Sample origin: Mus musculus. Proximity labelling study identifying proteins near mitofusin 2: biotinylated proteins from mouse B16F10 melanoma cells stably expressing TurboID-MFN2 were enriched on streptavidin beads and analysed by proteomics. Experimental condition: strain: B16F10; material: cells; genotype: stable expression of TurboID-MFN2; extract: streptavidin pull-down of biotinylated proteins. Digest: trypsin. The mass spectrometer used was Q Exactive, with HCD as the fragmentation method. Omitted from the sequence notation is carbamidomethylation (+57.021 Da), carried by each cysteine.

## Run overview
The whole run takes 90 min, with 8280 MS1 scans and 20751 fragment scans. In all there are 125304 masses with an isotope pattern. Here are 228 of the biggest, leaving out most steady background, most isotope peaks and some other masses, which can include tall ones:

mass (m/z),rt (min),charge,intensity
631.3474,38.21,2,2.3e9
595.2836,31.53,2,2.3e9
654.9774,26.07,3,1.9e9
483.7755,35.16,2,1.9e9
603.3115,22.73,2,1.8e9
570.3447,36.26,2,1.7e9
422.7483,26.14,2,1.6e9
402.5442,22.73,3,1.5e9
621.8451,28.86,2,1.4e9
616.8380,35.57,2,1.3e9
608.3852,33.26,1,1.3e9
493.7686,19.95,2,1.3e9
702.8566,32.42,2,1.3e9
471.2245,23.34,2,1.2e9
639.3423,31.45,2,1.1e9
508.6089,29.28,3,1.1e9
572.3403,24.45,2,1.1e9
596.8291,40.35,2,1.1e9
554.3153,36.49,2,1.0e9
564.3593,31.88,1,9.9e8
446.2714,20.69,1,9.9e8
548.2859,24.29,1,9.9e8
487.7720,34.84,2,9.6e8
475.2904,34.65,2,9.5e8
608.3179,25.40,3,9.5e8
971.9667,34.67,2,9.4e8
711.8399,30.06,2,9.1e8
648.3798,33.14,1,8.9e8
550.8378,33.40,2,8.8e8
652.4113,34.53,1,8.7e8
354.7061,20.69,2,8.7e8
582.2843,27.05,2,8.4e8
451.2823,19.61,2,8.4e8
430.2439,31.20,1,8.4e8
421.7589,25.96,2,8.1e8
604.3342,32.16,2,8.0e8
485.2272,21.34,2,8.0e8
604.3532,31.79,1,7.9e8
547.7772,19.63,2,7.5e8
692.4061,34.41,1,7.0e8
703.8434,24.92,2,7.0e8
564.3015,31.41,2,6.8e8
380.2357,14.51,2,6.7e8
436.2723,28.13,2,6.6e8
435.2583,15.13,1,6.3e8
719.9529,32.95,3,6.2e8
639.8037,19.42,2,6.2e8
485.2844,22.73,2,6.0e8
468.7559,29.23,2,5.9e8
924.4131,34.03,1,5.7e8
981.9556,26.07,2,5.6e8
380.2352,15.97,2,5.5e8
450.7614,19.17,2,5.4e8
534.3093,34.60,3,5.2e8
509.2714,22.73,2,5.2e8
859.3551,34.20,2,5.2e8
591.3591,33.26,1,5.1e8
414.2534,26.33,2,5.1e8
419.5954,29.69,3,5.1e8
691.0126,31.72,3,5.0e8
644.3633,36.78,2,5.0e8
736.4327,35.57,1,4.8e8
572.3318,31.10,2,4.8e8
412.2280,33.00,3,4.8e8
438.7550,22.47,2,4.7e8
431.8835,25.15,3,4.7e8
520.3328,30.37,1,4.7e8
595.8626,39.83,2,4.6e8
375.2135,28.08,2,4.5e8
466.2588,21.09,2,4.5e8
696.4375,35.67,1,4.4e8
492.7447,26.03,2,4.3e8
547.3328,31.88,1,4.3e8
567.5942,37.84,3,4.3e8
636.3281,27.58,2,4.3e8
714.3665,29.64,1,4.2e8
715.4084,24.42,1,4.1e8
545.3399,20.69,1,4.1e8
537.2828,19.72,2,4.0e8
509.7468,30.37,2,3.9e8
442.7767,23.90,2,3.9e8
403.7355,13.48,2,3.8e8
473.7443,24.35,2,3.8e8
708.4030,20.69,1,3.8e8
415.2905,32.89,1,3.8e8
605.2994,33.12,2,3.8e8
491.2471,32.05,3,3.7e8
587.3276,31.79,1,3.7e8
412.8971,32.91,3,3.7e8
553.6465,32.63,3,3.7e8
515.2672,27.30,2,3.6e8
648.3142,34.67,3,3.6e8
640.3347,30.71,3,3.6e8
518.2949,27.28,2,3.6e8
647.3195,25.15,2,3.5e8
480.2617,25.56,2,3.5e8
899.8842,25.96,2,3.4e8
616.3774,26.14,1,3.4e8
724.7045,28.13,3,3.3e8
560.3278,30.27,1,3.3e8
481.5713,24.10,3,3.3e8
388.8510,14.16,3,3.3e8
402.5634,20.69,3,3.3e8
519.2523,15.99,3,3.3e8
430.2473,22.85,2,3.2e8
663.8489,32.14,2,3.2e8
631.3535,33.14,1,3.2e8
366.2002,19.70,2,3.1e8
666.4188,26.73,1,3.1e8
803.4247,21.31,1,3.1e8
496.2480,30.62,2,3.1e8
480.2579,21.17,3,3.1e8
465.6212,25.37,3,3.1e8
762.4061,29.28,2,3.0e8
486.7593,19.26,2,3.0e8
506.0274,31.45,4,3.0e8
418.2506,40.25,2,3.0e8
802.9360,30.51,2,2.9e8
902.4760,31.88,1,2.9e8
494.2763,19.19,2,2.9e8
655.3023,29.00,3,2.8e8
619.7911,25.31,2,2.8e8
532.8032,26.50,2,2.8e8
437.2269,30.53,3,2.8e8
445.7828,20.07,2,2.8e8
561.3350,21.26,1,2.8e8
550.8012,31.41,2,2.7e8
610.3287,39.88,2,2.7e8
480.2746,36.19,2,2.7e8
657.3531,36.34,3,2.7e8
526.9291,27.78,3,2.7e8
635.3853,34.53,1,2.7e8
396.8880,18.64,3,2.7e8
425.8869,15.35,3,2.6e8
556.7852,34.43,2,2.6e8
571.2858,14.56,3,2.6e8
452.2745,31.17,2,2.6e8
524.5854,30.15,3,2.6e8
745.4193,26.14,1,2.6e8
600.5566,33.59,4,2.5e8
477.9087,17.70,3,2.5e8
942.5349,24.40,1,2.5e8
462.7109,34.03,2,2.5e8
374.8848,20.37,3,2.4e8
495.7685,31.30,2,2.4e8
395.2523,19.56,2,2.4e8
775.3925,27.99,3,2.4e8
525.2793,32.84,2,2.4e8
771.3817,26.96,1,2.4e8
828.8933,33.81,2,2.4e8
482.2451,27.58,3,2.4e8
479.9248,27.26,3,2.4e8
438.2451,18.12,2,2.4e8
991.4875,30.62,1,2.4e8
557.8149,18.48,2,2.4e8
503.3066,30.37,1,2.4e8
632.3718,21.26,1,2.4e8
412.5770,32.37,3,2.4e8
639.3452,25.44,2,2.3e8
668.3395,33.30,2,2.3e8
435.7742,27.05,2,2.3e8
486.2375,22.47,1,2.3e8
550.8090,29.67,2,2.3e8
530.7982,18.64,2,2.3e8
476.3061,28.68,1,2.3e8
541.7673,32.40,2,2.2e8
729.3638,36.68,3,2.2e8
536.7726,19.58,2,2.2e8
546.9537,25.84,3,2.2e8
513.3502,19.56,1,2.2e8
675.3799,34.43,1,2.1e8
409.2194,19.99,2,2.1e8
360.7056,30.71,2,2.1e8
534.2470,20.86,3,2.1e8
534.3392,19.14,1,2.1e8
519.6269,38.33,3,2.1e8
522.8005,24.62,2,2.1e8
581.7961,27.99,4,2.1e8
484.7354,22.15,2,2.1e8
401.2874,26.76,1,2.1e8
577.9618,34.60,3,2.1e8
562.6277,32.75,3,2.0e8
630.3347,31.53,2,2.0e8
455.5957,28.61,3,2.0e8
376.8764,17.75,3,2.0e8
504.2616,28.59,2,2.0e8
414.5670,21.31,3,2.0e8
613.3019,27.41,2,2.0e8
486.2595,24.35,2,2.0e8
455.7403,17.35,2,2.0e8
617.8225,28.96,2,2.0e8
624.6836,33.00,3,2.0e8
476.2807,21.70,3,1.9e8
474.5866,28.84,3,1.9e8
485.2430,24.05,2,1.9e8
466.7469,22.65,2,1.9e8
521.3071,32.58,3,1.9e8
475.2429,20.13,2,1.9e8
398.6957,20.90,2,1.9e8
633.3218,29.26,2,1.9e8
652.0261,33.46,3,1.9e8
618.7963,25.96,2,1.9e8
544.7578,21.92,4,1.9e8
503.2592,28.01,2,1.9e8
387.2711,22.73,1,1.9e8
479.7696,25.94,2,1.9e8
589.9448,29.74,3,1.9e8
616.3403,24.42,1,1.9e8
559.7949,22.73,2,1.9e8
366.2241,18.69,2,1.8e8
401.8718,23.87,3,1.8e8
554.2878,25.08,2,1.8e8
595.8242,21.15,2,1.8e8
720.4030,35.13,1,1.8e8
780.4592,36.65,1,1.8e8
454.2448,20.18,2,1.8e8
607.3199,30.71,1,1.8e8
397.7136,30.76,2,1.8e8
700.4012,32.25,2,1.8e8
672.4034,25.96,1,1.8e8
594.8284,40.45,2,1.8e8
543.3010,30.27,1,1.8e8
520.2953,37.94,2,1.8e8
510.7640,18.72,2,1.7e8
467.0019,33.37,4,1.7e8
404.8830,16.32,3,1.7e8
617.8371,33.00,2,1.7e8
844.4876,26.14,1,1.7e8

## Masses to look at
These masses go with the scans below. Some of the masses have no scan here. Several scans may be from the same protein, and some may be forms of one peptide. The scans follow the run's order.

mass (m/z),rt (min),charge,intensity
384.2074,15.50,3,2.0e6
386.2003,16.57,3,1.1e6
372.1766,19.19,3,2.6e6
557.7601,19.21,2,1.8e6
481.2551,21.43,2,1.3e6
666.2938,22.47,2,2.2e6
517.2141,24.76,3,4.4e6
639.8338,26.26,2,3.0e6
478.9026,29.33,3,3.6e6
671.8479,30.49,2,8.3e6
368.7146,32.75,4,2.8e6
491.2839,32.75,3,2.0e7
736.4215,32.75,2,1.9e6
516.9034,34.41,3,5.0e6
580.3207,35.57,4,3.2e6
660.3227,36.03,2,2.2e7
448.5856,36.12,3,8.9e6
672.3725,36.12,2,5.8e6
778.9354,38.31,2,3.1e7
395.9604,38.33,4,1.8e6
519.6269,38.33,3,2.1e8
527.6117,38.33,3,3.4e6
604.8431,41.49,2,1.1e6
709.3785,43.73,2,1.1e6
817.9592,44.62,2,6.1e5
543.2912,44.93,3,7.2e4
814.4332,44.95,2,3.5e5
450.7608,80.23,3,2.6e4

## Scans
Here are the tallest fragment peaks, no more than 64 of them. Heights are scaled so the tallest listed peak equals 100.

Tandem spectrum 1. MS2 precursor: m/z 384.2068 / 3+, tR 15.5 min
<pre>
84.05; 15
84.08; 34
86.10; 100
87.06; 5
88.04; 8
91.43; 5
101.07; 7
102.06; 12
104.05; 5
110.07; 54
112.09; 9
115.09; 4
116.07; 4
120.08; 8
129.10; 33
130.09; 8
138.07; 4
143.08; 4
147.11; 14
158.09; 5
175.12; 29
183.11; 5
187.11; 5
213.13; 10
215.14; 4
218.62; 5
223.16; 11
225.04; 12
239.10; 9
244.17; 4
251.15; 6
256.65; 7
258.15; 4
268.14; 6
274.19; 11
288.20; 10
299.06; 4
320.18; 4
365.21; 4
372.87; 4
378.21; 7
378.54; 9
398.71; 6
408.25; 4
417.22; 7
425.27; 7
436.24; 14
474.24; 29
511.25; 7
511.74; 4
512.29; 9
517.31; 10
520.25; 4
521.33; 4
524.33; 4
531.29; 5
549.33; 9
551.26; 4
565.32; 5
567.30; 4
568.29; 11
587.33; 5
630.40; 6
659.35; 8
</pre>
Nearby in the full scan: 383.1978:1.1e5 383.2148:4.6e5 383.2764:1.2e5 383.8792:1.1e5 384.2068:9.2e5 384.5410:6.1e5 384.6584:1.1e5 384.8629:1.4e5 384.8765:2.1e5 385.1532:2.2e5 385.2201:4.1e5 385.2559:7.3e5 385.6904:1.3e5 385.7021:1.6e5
ID: QRPGEASHLR
Conf.: very high, 98%
Not ruled out: none found
Explained peaks: 84.05 = imm E-H2O, 86.10 = imm L/I, 101.07 = a1, 102.06 = imm E, 110.07 = imm H, 112.09 = imm R-NH3, 158.09 = y1-NH3, 175.12 = y1, 213.13 = y3++, 223.16 = int HL-CO, 251.15 = int HL, 256.65 = y4++, 268.14 = b2-NH3, 288.20 = y2, 378.21 = precursor-H2O+++, 378.54 = precursor-NH3+++, 425.27 = y3, 512.29 = y4, 551.26 = b5-NH3, 565.32 = y5-H2O, 568.29 = b5

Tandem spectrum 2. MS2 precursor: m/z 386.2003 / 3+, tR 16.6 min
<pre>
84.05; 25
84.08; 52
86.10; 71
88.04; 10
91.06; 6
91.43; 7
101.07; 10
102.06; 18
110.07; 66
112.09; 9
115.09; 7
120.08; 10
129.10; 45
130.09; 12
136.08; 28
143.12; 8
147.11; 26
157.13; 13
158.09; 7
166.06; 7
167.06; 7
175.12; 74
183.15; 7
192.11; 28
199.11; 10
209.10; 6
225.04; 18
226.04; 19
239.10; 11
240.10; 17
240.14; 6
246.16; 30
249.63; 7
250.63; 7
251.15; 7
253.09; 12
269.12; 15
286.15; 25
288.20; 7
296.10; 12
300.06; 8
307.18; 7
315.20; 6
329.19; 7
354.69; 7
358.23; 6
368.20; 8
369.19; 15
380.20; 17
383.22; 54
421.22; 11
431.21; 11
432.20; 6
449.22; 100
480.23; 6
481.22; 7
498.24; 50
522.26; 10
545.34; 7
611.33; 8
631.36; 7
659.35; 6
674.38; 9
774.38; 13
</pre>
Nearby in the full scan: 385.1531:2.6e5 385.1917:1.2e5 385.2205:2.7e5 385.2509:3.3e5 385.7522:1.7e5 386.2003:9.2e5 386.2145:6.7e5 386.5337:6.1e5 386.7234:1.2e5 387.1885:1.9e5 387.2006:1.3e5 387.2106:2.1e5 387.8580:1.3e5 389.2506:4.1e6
ID: ERYPIDHAR
Conf.: very high, 99%
Not ruled out: none found
Explained peaks: 84.05 = imm E-H2O, 86.10 = imm L/I, 88.04 = imm D, 102.06 = a1, 110.07 = imm H, 112.09 = imm R-NH3, 136.08 = imm Y, 158.09 = y1-NH3, 175.12 = y1, 192.11 = y3++, 209.10 = int HA, 246.16 = y2, 249.63 = y4++, 253.09 = int DH, 269.12 = b2-NH3, 286.15 = b2, 354.69 = y6++, 380.20 = precursor-H2O+++, 383.22 = y3, 421.22 = a3, 431.21 = b3-H2O, 449.22 = b3, 480.23 = y4-H2O, 481.22 = y4-NH3, 498.24 = y4, 611.33 = y5, 631.36 = a5, 659.35 = b5, 774.38 = b6

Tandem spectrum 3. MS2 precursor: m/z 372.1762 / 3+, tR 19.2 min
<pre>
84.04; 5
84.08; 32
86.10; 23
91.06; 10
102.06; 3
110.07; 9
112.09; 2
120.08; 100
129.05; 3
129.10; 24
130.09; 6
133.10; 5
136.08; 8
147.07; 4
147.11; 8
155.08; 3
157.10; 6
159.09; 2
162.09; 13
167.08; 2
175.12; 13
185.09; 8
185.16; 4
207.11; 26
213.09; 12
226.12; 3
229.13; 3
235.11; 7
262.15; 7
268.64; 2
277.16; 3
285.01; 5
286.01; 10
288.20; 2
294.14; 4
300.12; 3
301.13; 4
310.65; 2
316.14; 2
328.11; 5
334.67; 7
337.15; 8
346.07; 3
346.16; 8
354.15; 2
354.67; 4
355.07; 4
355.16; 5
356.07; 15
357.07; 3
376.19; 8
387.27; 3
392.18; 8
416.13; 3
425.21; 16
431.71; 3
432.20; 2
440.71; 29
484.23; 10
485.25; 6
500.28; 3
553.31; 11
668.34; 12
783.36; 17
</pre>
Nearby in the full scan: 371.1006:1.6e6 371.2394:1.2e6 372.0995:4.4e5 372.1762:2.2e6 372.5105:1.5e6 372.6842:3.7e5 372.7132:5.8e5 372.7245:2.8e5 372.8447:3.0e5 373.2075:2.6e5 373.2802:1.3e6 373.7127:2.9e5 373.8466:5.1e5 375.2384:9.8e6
ID: FSPDDKYSR
Conf.: very high, 99%
Not ruled out: none found
Explained peaks: 84.08 = imm K-NH3, 112.09 = imm R-NH3, 120.08 = imm F, 136.08 = imm Y, 157.10 = int SP-CO, 167.08 = int SP-H2O, 175.12 = y1, 185.09 = int SP, 207.11 = a2, 213.09 = int PD, 235.11 = b2, 262.15 = y2, 268.64 = y4-NH3++, 277.16 = y4++, 294.14 = y7+++, 300.12 = int SPD, 328.11 = int PDD, 334.67 = y5++, 392.18 = y6++, 425.21 = y3, 431.71 = y7-H2O++, 432.20 = y7-NH3++, 440.71 = y7++, 484.23 = y8++, 553.31 = y4, 668.34 = y5, 783.36 = y6

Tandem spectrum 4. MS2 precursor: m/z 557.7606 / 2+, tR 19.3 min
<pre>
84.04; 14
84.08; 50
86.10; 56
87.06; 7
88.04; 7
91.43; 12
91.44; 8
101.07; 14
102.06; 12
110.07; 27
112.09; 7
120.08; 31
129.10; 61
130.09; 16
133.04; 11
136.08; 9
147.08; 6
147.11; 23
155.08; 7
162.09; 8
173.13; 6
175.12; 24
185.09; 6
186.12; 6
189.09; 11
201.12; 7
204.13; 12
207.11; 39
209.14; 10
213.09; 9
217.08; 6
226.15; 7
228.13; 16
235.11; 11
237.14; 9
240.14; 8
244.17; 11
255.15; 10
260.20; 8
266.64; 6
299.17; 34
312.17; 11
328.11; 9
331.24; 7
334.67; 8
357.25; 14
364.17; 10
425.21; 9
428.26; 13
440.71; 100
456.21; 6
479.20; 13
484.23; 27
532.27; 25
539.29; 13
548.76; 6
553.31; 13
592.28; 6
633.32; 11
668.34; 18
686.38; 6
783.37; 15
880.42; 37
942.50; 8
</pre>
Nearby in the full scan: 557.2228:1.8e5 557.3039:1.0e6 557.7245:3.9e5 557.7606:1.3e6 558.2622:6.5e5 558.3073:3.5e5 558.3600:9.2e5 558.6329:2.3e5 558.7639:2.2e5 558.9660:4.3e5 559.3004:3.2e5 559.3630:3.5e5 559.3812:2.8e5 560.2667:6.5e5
Same neutral mass as scan 3, at another charge and at about the same time. The peaks in common include that scan's y1, y3, y4, y5, y5++, y6, y7++ and y8++.
ID: FSPDDKYSR
Conf.: very high, 99%
Not ruled out: none found
Explained peaks: 84.08 = imm K-NH3, 88.04 = imm D, 112.09 = imm R-NH3, 120.08 = imm F, 136.08 = imm Y, 175.12 = y1, 207.11 = a2, 235.11 = b2, 328.11 = int PDD, 334.67 = y5++, 425.21 = y3, 440.71 = y7++, 456.21 = int PDDK, 484.23 = y8++, 548.76 = precursor-H2O++, 553.31 = y4, 668.34 = y5, 783.37 = y6, 880.42 = y7

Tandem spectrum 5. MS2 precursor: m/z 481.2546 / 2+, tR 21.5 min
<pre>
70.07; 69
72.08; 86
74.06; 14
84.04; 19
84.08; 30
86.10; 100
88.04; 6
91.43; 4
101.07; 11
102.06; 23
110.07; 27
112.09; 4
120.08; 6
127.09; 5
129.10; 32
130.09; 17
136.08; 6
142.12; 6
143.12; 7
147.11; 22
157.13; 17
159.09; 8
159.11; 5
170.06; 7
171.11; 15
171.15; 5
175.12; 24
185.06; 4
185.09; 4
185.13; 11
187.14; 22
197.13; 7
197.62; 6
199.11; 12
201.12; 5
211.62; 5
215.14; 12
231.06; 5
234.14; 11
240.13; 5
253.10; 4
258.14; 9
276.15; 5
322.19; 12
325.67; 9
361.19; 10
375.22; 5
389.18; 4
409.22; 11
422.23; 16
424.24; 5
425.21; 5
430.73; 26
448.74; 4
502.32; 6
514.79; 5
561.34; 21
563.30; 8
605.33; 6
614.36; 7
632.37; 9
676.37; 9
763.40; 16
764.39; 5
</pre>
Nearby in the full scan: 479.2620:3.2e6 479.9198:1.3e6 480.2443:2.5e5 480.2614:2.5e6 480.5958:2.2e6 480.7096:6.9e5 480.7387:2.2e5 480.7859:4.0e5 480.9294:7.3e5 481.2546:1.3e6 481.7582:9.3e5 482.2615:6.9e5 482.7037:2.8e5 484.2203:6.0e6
ID: TPSAMVVEK
Conf.: very high, 99%
Not ruled out: none found
Explained peaks: 70.07 = imm P, 72.08 = imm V, 74.06 = a1, 84.04 = imm E-H2O, 84.08 = imm K-NH3, 102.06 = imm E, 129.10 = y1-H2O, 130.09 = y1-NH3, 147.11 = y1, 171.11 = a2, 199.11 = b2, 258.14 = a3, 276.15 = y2, 375.22 = y3, 389.18 = int SAMV, 430.73 = y8++, 605.33 = y5, 676.37 = y6, 763.40 = y7

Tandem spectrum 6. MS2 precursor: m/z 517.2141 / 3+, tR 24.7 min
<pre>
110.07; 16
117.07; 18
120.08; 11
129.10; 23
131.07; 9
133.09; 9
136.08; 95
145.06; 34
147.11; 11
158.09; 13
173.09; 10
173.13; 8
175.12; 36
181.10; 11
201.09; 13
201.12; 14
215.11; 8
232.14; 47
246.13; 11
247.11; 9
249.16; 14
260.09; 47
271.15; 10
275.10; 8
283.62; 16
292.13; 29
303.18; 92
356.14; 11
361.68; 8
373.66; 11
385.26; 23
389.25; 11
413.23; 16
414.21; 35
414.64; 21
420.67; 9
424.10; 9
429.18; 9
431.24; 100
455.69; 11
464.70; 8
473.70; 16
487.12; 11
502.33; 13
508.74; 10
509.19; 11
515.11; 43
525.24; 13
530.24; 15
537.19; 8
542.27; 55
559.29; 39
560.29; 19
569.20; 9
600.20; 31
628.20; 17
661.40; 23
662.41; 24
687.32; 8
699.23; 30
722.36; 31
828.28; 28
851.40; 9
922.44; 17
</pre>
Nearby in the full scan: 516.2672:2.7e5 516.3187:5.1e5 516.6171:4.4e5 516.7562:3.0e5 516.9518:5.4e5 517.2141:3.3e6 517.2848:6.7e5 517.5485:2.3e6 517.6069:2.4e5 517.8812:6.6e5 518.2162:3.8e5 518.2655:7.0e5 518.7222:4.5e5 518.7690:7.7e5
ID: unidentified

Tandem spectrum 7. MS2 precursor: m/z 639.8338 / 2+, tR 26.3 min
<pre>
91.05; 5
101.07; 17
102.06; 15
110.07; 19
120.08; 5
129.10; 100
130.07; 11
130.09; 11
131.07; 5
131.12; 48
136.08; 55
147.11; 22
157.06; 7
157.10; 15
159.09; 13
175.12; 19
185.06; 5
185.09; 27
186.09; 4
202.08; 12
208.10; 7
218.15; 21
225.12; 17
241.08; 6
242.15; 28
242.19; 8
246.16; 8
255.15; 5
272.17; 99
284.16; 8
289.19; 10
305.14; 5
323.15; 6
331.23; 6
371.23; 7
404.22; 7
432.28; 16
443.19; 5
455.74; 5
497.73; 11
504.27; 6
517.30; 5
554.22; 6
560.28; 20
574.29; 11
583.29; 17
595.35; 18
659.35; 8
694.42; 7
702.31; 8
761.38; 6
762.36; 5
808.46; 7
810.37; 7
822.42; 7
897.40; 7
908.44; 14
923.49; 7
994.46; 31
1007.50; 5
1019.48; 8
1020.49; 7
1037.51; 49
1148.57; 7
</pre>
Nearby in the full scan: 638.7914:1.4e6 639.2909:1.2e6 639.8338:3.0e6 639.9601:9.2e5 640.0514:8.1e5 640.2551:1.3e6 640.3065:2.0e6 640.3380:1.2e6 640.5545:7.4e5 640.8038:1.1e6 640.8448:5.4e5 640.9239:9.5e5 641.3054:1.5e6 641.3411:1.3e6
ID: IKEFEDIDAAK
Conf.: very high, 99%
Not ruled out: none found
Explained peaks: 102.06 = imm E, 120.08 = imm F, 129.10 = y1-H2O, 130.09 = y1-NH3, 147.11 = y1, 218.15 = y2, 242.19 = b2, 289.19 = y3, 371.23 = b3, 404.22 = y4, 517.30 = y5, 574.29 = y10-H2O++, 583.29 = y10++, 761.38 = y7, 762.36 = b6, 908.44 = y8, 1019.48 = y9-H2O
Probable second peptide in the scan: LQNNNVYTIAK, charge 2, m/z 639.35; its peaks: 242.15 = b2, 331.23 = y3, 432.28 = y4, 595.35 = y5, 694.42 = y6, 808.46 = y7

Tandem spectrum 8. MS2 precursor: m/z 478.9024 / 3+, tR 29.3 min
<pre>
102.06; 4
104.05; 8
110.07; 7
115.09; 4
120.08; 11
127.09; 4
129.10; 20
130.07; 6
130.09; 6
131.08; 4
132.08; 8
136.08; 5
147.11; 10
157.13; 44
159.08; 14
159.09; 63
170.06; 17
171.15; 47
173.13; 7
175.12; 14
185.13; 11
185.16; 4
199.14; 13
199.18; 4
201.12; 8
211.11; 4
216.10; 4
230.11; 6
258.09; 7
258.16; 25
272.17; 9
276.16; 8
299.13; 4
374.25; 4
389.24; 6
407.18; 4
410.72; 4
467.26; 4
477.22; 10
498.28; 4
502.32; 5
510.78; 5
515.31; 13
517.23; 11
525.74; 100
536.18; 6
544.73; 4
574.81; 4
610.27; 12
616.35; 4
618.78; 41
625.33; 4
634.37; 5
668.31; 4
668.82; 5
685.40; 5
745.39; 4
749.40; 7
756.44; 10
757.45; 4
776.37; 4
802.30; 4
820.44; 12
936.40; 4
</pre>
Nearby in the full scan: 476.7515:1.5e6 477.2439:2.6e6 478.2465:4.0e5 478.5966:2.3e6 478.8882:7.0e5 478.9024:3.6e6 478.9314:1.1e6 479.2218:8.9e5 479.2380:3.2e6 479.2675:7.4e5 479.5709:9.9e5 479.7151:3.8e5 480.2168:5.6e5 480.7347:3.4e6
ID: VVWPCYDSRPR
Conf.: very high, 99%
Not ruled out: none found
Explained peaks: 136.08 = imm Y, 159.09 = imm W, 171.15 = a2, 175.12 = y1, 199.14 = b2, 258.09 = int PC, 258.16 = y4++, 272.17 = y2, 477.22 = y7++, 498.28 = y4-NH3, 515.31 = y4, 517.23 = y8-NH3++, 525.74 = y8++, 536.18 = int PCYD, 610.27 = y9-NH3++, 618.78 = y9++, 668.31 = y10++, 668.82 = y10++ 13C, 776.37 = y6-NH3, 936.40 = y7-NH3

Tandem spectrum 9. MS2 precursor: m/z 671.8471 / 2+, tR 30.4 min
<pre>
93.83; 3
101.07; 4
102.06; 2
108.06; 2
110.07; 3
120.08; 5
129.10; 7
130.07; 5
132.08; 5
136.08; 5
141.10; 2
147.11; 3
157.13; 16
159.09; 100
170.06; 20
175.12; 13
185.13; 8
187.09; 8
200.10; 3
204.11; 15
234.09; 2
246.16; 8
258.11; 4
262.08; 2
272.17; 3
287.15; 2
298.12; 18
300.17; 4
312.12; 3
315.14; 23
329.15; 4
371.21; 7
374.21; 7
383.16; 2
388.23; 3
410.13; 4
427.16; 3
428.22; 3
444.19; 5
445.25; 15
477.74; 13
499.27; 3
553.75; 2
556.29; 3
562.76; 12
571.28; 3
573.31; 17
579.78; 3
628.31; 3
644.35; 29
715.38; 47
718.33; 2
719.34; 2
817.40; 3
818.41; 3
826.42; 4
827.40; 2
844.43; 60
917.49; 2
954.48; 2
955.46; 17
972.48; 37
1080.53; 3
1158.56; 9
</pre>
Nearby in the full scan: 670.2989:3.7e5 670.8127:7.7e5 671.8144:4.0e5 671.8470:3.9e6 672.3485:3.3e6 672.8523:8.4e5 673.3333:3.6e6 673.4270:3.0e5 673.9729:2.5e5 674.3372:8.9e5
ID: ALWQEAAQAQAR
Conf.: very high, 99%
Not ruled out: none found
Explained peaks: 101.07 = imm Q, 102.06 = imm E, 157.13 = a2, 159.09 = imm W, 175.12 = y1, 185.13 = b2, 200.10 = int AQ, 246.16 = y2, 258.11 = int QE, 272.17 = int LW-CO, 287.15 = int WQ-CO, 300.17 = int LW, 315.14 = int WQ, 329.15 = int QEA, 371.21 = b3, 374.21 = y3, 428.22 = y4-NH3, 444.19 = int WQE, 445.25 = y4, 477.74 = y9-H2O++, 499.27 = b4, 556.29 = y5-NH3, 571.28 = y10-NH3++, 573.31 = y5, 579.78 = y10++, 628.31 = b5, 644.35 = y6, 715.38 = y7, 826.42 = y8-H2O, 827.40 = y8-NH3, 844.43 = y8, 954.48 = y9-H2O, 955.46 = y9-NH3, 972.48 = y9, 1158.56 = y10

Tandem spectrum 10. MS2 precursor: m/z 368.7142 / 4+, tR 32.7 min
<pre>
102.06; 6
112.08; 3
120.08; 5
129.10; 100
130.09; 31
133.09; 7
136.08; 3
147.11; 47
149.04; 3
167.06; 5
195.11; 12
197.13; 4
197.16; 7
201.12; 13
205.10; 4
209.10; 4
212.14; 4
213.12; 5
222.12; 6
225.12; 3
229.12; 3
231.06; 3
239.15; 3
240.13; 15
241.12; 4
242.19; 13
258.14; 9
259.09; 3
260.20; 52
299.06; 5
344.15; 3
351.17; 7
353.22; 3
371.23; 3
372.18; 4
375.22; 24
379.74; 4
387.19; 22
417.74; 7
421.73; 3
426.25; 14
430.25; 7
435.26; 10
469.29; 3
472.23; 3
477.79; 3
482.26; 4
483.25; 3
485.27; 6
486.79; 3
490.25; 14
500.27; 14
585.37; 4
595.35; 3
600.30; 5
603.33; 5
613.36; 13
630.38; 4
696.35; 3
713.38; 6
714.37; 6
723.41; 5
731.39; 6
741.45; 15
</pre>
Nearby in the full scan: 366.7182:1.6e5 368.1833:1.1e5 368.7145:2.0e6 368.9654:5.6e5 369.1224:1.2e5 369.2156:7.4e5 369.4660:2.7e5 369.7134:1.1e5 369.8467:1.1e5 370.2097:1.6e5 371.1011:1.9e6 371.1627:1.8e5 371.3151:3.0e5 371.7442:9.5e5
ID: KEELLKQLDDLK
Conf.: very high, 99%
Not ruled out: none found
Explained peaks: 102.06 = imm E, 129.10 = y1-H2O, 130.09 = y1-NH3, 147.11 = y1, 201.12 = int LD-CO, 229.12 = int LD, 231.06 = int DD, 240.13 = b2-H2O, 241.12 = b2-NH3, 242.19 = y2-H2O, 258.14 = b2, 259.09 = int EE, 260.20 = y2, 344.15 = int LDD, 371.23 = b6++, 372.18 = int EEL, 375.22 = y3, 387.19 = b3, 421.73 = y7-NH3++, 426.25 = b7-H2O++, 430.25 = y7++, 435.26 = b7++, 482.26 = b4-H2O, 483.25 = b4-NH3, 485.27 = int KQLD, 486.79 = y8++, 490.25 = y4, 500.27 = b4, 603.33 = y5, 613.36 = b5, 713.38 = y6-H2O, 714.37 = y6-NH3, 731.39 = y6, 741.45 = b6

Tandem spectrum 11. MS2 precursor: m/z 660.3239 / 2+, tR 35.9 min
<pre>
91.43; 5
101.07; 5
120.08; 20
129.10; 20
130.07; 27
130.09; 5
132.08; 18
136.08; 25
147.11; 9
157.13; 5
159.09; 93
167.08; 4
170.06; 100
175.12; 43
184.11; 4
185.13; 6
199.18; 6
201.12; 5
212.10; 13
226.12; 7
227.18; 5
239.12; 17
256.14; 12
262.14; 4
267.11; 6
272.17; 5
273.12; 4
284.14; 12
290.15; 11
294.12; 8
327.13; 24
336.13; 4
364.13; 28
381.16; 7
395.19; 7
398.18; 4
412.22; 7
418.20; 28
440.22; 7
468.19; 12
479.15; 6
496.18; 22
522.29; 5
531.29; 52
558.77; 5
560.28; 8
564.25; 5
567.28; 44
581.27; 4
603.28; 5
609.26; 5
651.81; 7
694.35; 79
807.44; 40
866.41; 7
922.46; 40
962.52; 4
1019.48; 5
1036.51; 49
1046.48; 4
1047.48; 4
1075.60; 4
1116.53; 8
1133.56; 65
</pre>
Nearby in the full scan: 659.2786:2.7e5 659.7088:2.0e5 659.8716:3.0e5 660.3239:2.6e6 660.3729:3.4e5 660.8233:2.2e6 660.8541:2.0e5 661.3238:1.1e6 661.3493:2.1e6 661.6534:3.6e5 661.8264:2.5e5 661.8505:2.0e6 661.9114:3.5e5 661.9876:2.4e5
ID: WPNDLYLQDR
Conf.: very high, 99%
Not ruled out: none found
Explained peaks: 101.07 = imm Q, 136.08 = imm Y, 159.09 = imm W, 175.12 = y1, 184.11 = int PN-CO, 212.10 = int PN, 256.14 = a2, 273.12 = y2-NH3, 284.14 = b2, 290.15 = y2, 327.13 = int PND, 381.16 = b3-NH3, 398.18 = b3, 418.20 = y3, 440.22 = int PNDL, 496.18 = b4-NH3, 531.29 = y4, 558.77 = y9-NH3++, 567.28 = y9++, 603.28 = int PNDLY, 609.26 = b5-NH3, 651.81 = precursor-NH3++, 694.35 = y5, 807.44 = y6, 922.46 = y7, 1019.48 = y8-NH3, 1036.51 = y8, 1116.53 = y9-NH3, 1133.56 = y9

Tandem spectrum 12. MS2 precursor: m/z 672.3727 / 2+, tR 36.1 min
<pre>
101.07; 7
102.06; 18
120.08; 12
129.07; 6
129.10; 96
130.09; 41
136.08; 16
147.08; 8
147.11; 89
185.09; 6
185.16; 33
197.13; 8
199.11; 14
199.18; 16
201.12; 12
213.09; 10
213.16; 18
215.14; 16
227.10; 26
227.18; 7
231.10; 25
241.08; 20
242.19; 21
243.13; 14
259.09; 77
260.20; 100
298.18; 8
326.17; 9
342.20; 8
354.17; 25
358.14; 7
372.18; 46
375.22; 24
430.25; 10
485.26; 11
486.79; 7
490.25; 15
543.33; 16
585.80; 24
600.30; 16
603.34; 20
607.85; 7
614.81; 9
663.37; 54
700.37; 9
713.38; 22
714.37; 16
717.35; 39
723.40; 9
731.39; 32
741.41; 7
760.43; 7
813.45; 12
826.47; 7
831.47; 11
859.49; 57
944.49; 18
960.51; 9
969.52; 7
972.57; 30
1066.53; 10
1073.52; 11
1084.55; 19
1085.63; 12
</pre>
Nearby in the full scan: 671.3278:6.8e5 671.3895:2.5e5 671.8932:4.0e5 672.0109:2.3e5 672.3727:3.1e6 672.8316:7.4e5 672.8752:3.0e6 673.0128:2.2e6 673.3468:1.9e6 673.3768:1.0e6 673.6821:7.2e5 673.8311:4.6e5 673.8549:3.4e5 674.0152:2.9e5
Compared with scan 10, this peptide measures about 128.10 Da lighter. Recurring here: that scan's y1, y2, y3, y4, y5, y6, y7++ and y8++. Moved by the same mass: scan 10's b3 to 259.09 (b2 here), b4 to 372.18 (b3 here), b5 to 485.26 (b4 here).
ID: EELLKQLDDLK
Conf.: very high, 99%
Not ruled out: none found
Explained peaks: 101.07 = imm Q, 102.06 = a1, 129.10 = y1-H2O, 130.09 = y1-NH3, 147.11 = y1, 199.18 = int LL-CO, 215.14 = int EL-CO, 227.18 = int LL, 231.10 = a2, 241.08 = b2-H2O, 242.19 = y2-H2O, 243.13 = int EL, 259.09 = b2, 260.20 = y2, 298.18 = b5-H2O++, 354.17 = b3-H2O, 372.18 = b3, 375.22 = y3, 430.25 = y7++, 485.26 = b4, 486.79 = y8++, 490.25 = y4, 543.33 = y9++, 603.34 = y5, 607.85 = y10++, 663.37 = precursor-H2O++, 713.38 = y6-H2O, 723.40 = b6-H2O, 731.39 = y6, 741.41 = b6, 859.49 = y7, 972.57 = y8, 1066.53 = b9-H2O, 1084.55 = b9

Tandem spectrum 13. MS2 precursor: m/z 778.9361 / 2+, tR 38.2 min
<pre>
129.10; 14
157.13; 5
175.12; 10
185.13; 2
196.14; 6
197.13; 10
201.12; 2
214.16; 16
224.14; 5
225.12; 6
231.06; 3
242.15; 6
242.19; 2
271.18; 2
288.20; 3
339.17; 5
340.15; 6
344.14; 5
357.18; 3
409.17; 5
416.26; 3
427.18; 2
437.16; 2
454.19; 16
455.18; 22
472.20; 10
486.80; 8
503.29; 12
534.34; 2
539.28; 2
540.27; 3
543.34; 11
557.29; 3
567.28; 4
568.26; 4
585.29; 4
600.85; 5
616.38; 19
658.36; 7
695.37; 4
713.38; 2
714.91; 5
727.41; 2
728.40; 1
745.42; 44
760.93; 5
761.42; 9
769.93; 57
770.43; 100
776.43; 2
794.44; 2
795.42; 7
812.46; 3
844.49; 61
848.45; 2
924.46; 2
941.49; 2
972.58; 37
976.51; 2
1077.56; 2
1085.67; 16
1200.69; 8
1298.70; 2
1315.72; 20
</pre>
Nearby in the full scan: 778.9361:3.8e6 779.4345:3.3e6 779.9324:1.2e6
ID: QLDDLKVELSQLR
Conf.: very high, 99%
Not ruled out: none found
Explained peaks: 175.12 = y1, 201.12 = int LS, 214.16 = a2, 224.14 = b2-H2O, 225.12 = b2-NH3, 231.06 = int DD, 242.15 = b2, 242.19 = int LK, 271.18 = y2-NH3, 288.20 = y2, 339.17 = b3-H2O, 340.15 = b3-NH3, 344.14 = int LDD, 357.18 = b3, 416.26 = y3, 454.19 = b4-H2O, 455.18 = b4-NH3, 472.20 = b4, 486.80 = y8++, 503.29 = y4, 534.34 = y9-H2O++, 543.34 = y9++, 557.29 = a5, 567.28 = b5-H2O, 568.26 = b5-NH3, 585.29 = b5, 600.85 = y10++, 616.38 = y5, 658.36 = y11++, 695.37 = b6-H2O, 713.38 = b6, 714.91 = y12++, 727.41 = y6-H2O, 728.40 = y6-NH3, 745.42 = y6, 769.93 = precursor-H2O++, 770.43 = precursor-NH3++, 794.44 = b7-H2O, 795.42 = b7-NH3, 812.46 = b7, 844.49 = y7, 924.46 = b8-NH3, 941.49 = b8, 972.58 = y8, 1085.67 = y9, 1200.69 = y10, 1298.70 = y11-NH3, 1315.72 = y11

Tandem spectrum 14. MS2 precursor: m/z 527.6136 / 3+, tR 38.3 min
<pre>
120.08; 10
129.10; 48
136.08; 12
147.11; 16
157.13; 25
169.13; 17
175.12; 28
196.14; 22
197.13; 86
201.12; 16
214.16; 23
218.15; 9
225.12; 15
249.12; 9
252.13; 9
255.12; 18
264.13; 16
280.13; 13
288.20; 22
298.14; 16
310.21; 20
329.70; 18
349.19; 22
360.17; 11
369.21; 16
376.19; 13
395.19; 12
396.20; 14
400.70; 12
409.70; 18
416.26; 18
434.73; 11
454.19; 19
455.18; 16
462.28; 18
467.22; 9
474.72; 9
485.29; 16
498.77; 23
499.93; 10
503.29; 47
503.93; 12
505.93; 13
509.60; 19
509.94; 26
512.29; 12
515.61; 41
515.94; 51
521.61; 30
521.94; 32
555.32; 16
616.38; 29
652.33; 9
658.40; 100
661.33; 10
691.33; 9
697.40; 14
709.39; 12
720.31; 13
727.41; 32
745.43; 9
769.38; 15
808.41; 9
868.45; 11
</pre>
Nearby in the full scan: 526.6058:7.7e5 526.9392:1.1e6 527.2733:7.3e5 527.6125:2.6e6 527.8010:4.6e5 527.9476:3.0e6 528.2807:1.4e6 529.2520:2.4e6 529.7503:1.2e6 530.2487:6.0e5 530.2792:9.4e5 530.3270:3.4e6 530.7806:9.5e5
Compared with scan 13, this peptide measures about 23.96 Da heavier. Recurring here: scan 13's y1, y2, y3, y4 and y5. Moved by the same mass, divided by the ion's charge: that scan's y6 to 769.38, y7 to 868.45, y8++ to 498.77, y9++ to 555.32.
ID: QLDDLKVELSQLR with an aluminium ion in place of three protons (+23.958 Da); the site is not settled
Conf.: high, 90%
Not ruled out: none found
Explained peaks: 175.12 = y1, 214.16 = a2, 225.12 = b2-NH3, 288.20 = y2, 376.19 = y6-H2O++, 416.26 = y3, 434.73 = y7++, 454.19 = b4-H2O, 455.18 = b4-NH3, 474.72 = b8-NH3++, 485.29 = y4-H2O, 498.77 = y8++, 503.29 = y4, 521.61 = precursor-H2O+++, 521.94 = precursor-NH3+++, 555.32 = y9++, 616.38 = y5, 661.33 = y11-H2O++, 769.38 = y6, 868.45 = y7

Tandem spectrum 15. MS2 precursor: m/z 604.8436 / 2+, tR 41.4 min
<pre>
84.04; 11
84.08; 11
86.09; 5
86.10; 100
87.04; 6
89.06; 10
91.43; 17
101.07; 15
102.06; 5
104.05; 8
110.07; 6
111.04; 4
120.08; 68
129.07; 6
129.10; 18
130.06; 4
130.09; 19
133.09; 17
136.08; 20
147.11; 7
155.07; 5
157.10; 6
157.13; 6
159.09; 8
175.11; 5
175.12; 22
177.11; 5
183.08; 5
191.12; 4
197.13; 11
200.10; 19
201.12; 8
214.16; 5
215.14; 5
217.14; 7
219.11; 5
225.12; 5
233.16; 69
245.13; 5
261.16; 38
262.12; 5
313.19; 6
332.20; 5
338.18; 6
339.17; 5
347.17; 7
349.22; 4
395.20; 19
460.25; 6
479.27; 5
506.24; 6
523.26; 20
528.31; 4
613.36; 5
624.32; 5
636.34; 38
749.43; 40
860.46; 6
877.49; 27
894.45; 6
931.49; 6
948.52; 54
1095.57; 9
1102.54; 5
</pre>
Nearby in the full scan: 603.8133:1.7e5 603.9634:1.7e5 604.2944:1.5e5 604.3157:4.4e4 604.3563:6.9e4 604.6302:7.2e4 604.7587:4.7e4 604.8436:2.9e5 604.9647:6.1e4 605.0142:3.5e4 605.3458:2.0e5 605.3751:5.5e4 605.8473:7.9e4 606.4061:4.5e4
ID: LFAQLLQGYR
Conf.: very high, 99%
Not ruled out: none found
Explained peaks: 84.04 = imm Q-NH3, 86.10 = imm L/I, 101.07 = imm Q, 120.08 = imm F, 136.08 = imm Y, 175.12 = y1, 191.12 = int FA-CO, 200.10 = int AQ, 219.11 = int FA, 233.16 = a2, 261.16 = b2, 313.19 = int AQL, 332.20 = b3, 338.18 = y2, 347.17 = int FAQ, 395.20 = y3, 460.25 = b4, 506.24 = y4-NH3, 523.26 = y4, 636.34 = y5, 749.43 = y6, 860.46 = y7-NH3, 877.49 = y7, 931.49 = y8-NH3, 948.52 = y8

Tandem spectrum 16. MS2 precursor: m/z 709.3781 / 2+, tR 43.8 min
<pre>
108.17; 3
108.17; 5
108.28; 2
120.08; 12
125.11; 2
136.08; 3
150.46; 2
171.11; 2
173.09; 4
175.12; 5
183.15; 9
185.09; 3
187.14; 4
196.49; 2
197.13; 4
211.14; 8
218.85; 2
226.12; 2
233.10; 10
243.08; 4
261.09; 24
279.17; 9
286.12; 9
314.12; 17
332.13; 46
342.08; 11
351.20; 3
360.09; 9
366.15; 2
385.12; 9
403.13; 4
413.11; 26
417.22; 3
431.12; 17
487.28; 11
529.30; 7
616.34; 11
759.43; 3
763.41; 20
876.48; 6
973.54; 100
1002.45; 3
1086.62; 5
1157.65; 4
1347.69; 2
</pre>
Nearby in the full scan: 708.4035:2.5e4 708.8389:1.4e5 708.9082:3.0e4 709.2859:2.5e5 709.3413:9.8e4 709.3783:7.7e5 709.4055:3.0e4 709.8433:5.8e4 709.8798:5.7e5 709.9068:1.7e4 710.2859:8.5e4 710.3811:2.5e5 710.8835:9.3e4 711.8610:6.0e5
ID: EMALPLFSPSAVR
Conf.: very high, 99%
Not ruled out: none found
Explained peaks: 120.08 = imm F, 171.11 = int AV, 175.12 = y1, 183.15 = int LP-CO, 185.09 = int SP, 211.14 = int LP, 233.10 = a2, 243.08 = b2-H2O, 261.09 = b2, 314.12 = b3-H2O, 332.13 = b3, 487.28 = y9++, 529.30 = y5, 616.34 = y6, 763.41 = y7, 876.48 = y8, 973.54 = y9, 1086.62 = y10, 1157.65 = y11

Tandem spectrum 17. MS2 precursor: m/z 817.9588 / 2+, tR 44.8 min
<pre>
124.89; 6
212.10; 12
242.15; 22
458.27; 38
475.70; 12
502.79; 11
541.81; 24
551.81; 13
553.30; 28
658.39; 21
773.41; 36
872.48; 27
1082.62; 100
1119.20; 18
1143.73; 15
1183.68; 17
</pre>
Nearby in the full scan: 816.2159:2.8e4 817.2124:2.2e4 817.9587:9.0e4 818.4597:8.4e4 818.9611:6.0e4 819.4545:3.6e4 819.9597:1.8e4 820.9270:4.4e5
ID: [Gln->pyro-Glu]-QVIQTPLVDSLPVSR
Conf.: high, 90%
Not ruled out: none found
Explained peaks: 242.15 = int IQ, 458.27 = y4, 541.81 = y10++, 553.30 = b5, 658.39 = y6, 773.41 = y7, 872.48 = y8, 1082.62 = y10, 1183.68 = y11

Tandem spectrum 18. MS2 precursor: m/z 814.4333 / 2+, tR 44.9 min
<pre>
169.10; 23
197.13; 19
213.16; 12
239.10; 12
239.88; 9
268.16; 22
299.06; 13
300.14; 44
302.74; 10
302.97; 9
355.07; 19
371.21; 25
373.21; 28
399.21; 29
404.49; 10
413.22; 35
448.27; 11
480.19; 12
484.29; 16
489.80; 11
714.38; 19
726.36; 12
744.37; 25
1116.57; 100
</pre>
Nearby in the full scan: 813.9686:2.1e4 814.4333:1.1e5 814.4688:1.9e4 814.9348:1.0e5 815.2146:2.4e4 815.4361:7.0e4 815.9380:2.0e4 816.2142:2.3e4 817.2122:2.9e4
ID: VPAMLPAFSPMLPEK
Conf.: high, 90%
Not ruled out: none found
Explained peaks: 169.10 = int PA, 197.13 = b2, 268.16 = b3, 300.14 = int PAM, 371.21 = a4, 373.21 = y3, 399.21 = b4, 413.22 = int PAML, 714.38 = y6, 1116.57 = y10

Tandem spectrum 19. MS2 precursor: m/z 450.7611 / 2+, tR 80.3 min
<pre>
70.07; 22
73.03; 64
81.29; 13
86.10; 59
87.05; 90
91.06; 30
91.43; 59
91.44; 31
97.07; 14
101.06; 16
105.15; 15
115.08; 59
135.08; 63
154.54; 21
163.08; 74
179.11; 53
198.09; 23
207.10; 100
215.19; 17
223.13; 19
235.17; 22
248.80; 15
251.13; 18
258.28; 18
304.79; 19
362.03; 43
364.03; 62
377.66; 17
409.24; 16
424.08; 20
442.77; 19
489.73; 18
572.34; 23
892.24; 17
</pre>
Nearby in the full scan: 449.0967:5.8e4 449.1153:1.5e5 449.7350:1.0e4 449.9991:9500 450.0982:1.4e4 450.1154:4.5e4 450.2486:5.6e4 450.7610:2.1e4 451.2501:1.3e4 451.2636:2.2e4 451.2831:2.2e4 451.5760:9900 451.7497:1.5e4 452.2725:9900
ID: not identified

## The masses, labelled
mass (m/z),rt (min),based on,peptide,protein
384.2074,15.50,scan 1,QRPGEASHLR,Sbf1
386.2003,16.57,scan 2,ERYPIDHAR,Nemf
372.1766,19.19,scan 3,FSPDDKYSR,Nop10
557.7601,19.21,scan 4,FSPDDKYSR,Nop10
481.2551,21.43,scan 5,TPSAMVVEK,Taf3
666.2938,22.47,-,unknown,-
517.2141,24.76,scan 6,unknown,-
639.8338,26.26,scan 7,IKEFEDIDAAK,Taf3
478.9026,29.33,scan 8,VVWPCYDSRPR,Sbf1
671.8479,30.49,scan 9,ALWQEAAQAQAR,gag-pol
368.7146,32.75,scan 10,KEELLKQLDDLK,Rpl35
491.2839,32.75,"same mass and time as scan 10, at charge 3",KEELLKQLDDLK,Rpl35
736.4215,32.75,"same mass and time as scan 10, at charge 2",KEELLKQLDDLK,Rpl35
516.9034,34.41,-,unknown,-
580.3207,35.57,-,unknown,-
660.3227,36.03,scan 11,WPNDLYLQDR,"birA of Escherichia coli, a contaminant"
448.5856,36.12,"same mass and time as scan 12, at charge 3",EELLKQLDDLK,Rpl35
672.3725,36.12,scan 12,EELLKQLDDLK,Rpl35
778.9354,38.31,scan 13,QLDDLKVELSQLR,Rpl35
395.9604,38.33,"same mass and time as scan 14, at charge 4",QLDDLKVELSQLR + an aluminium ion in place of three protons (+23.958 Da) (site open),Rpl35
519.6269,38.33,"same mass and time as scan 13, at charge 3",QLDDLKVELSQLR,Rpl35
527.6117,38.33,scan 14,QLDDLKVELSQLR with an aluminium ion in place of three protons (+23.958 Da) (unlocalised),Rpl35
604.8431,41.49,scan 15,LFAQLLQGYR,Sbf1
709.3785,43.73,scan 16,EMALPLFSPSAVR,Taf3
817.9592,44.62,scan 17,[Gln->pyro-Glu]-QVIQTPLVDSLPVSR,Sbf1
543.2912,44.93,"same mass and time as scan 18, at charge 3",VPAMLPAFSPMLPEK,Taf3
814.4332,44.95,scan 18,VPAMLPAFSPMLPEK,Taf3
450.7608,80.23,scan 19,unknown,-

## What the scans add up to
- Scans 1, 8, 15 and 17: 4 peptides of Myotubularin-related protein 5 (Sbf1, Q6ZPE2). These scans cover residues 194-208, 374-383, 490-499 and 1634-1644 of its 1867 residues.
- Scans 5, 7, 16 and 18: 4 peptides of Transcription initiation factor TFIID subunit 3 (Taf3, Q5HZG4). These scans cover residues 343-351, 593-603 and 662-689 of its 932 residues.
- Scans 10, 12, 13 and 14: 3 peptides of Large ribosomal subunit protein uL29 (Rpl35, Q6ZWV7). These scans cover residues 14-32 of its 123 residues.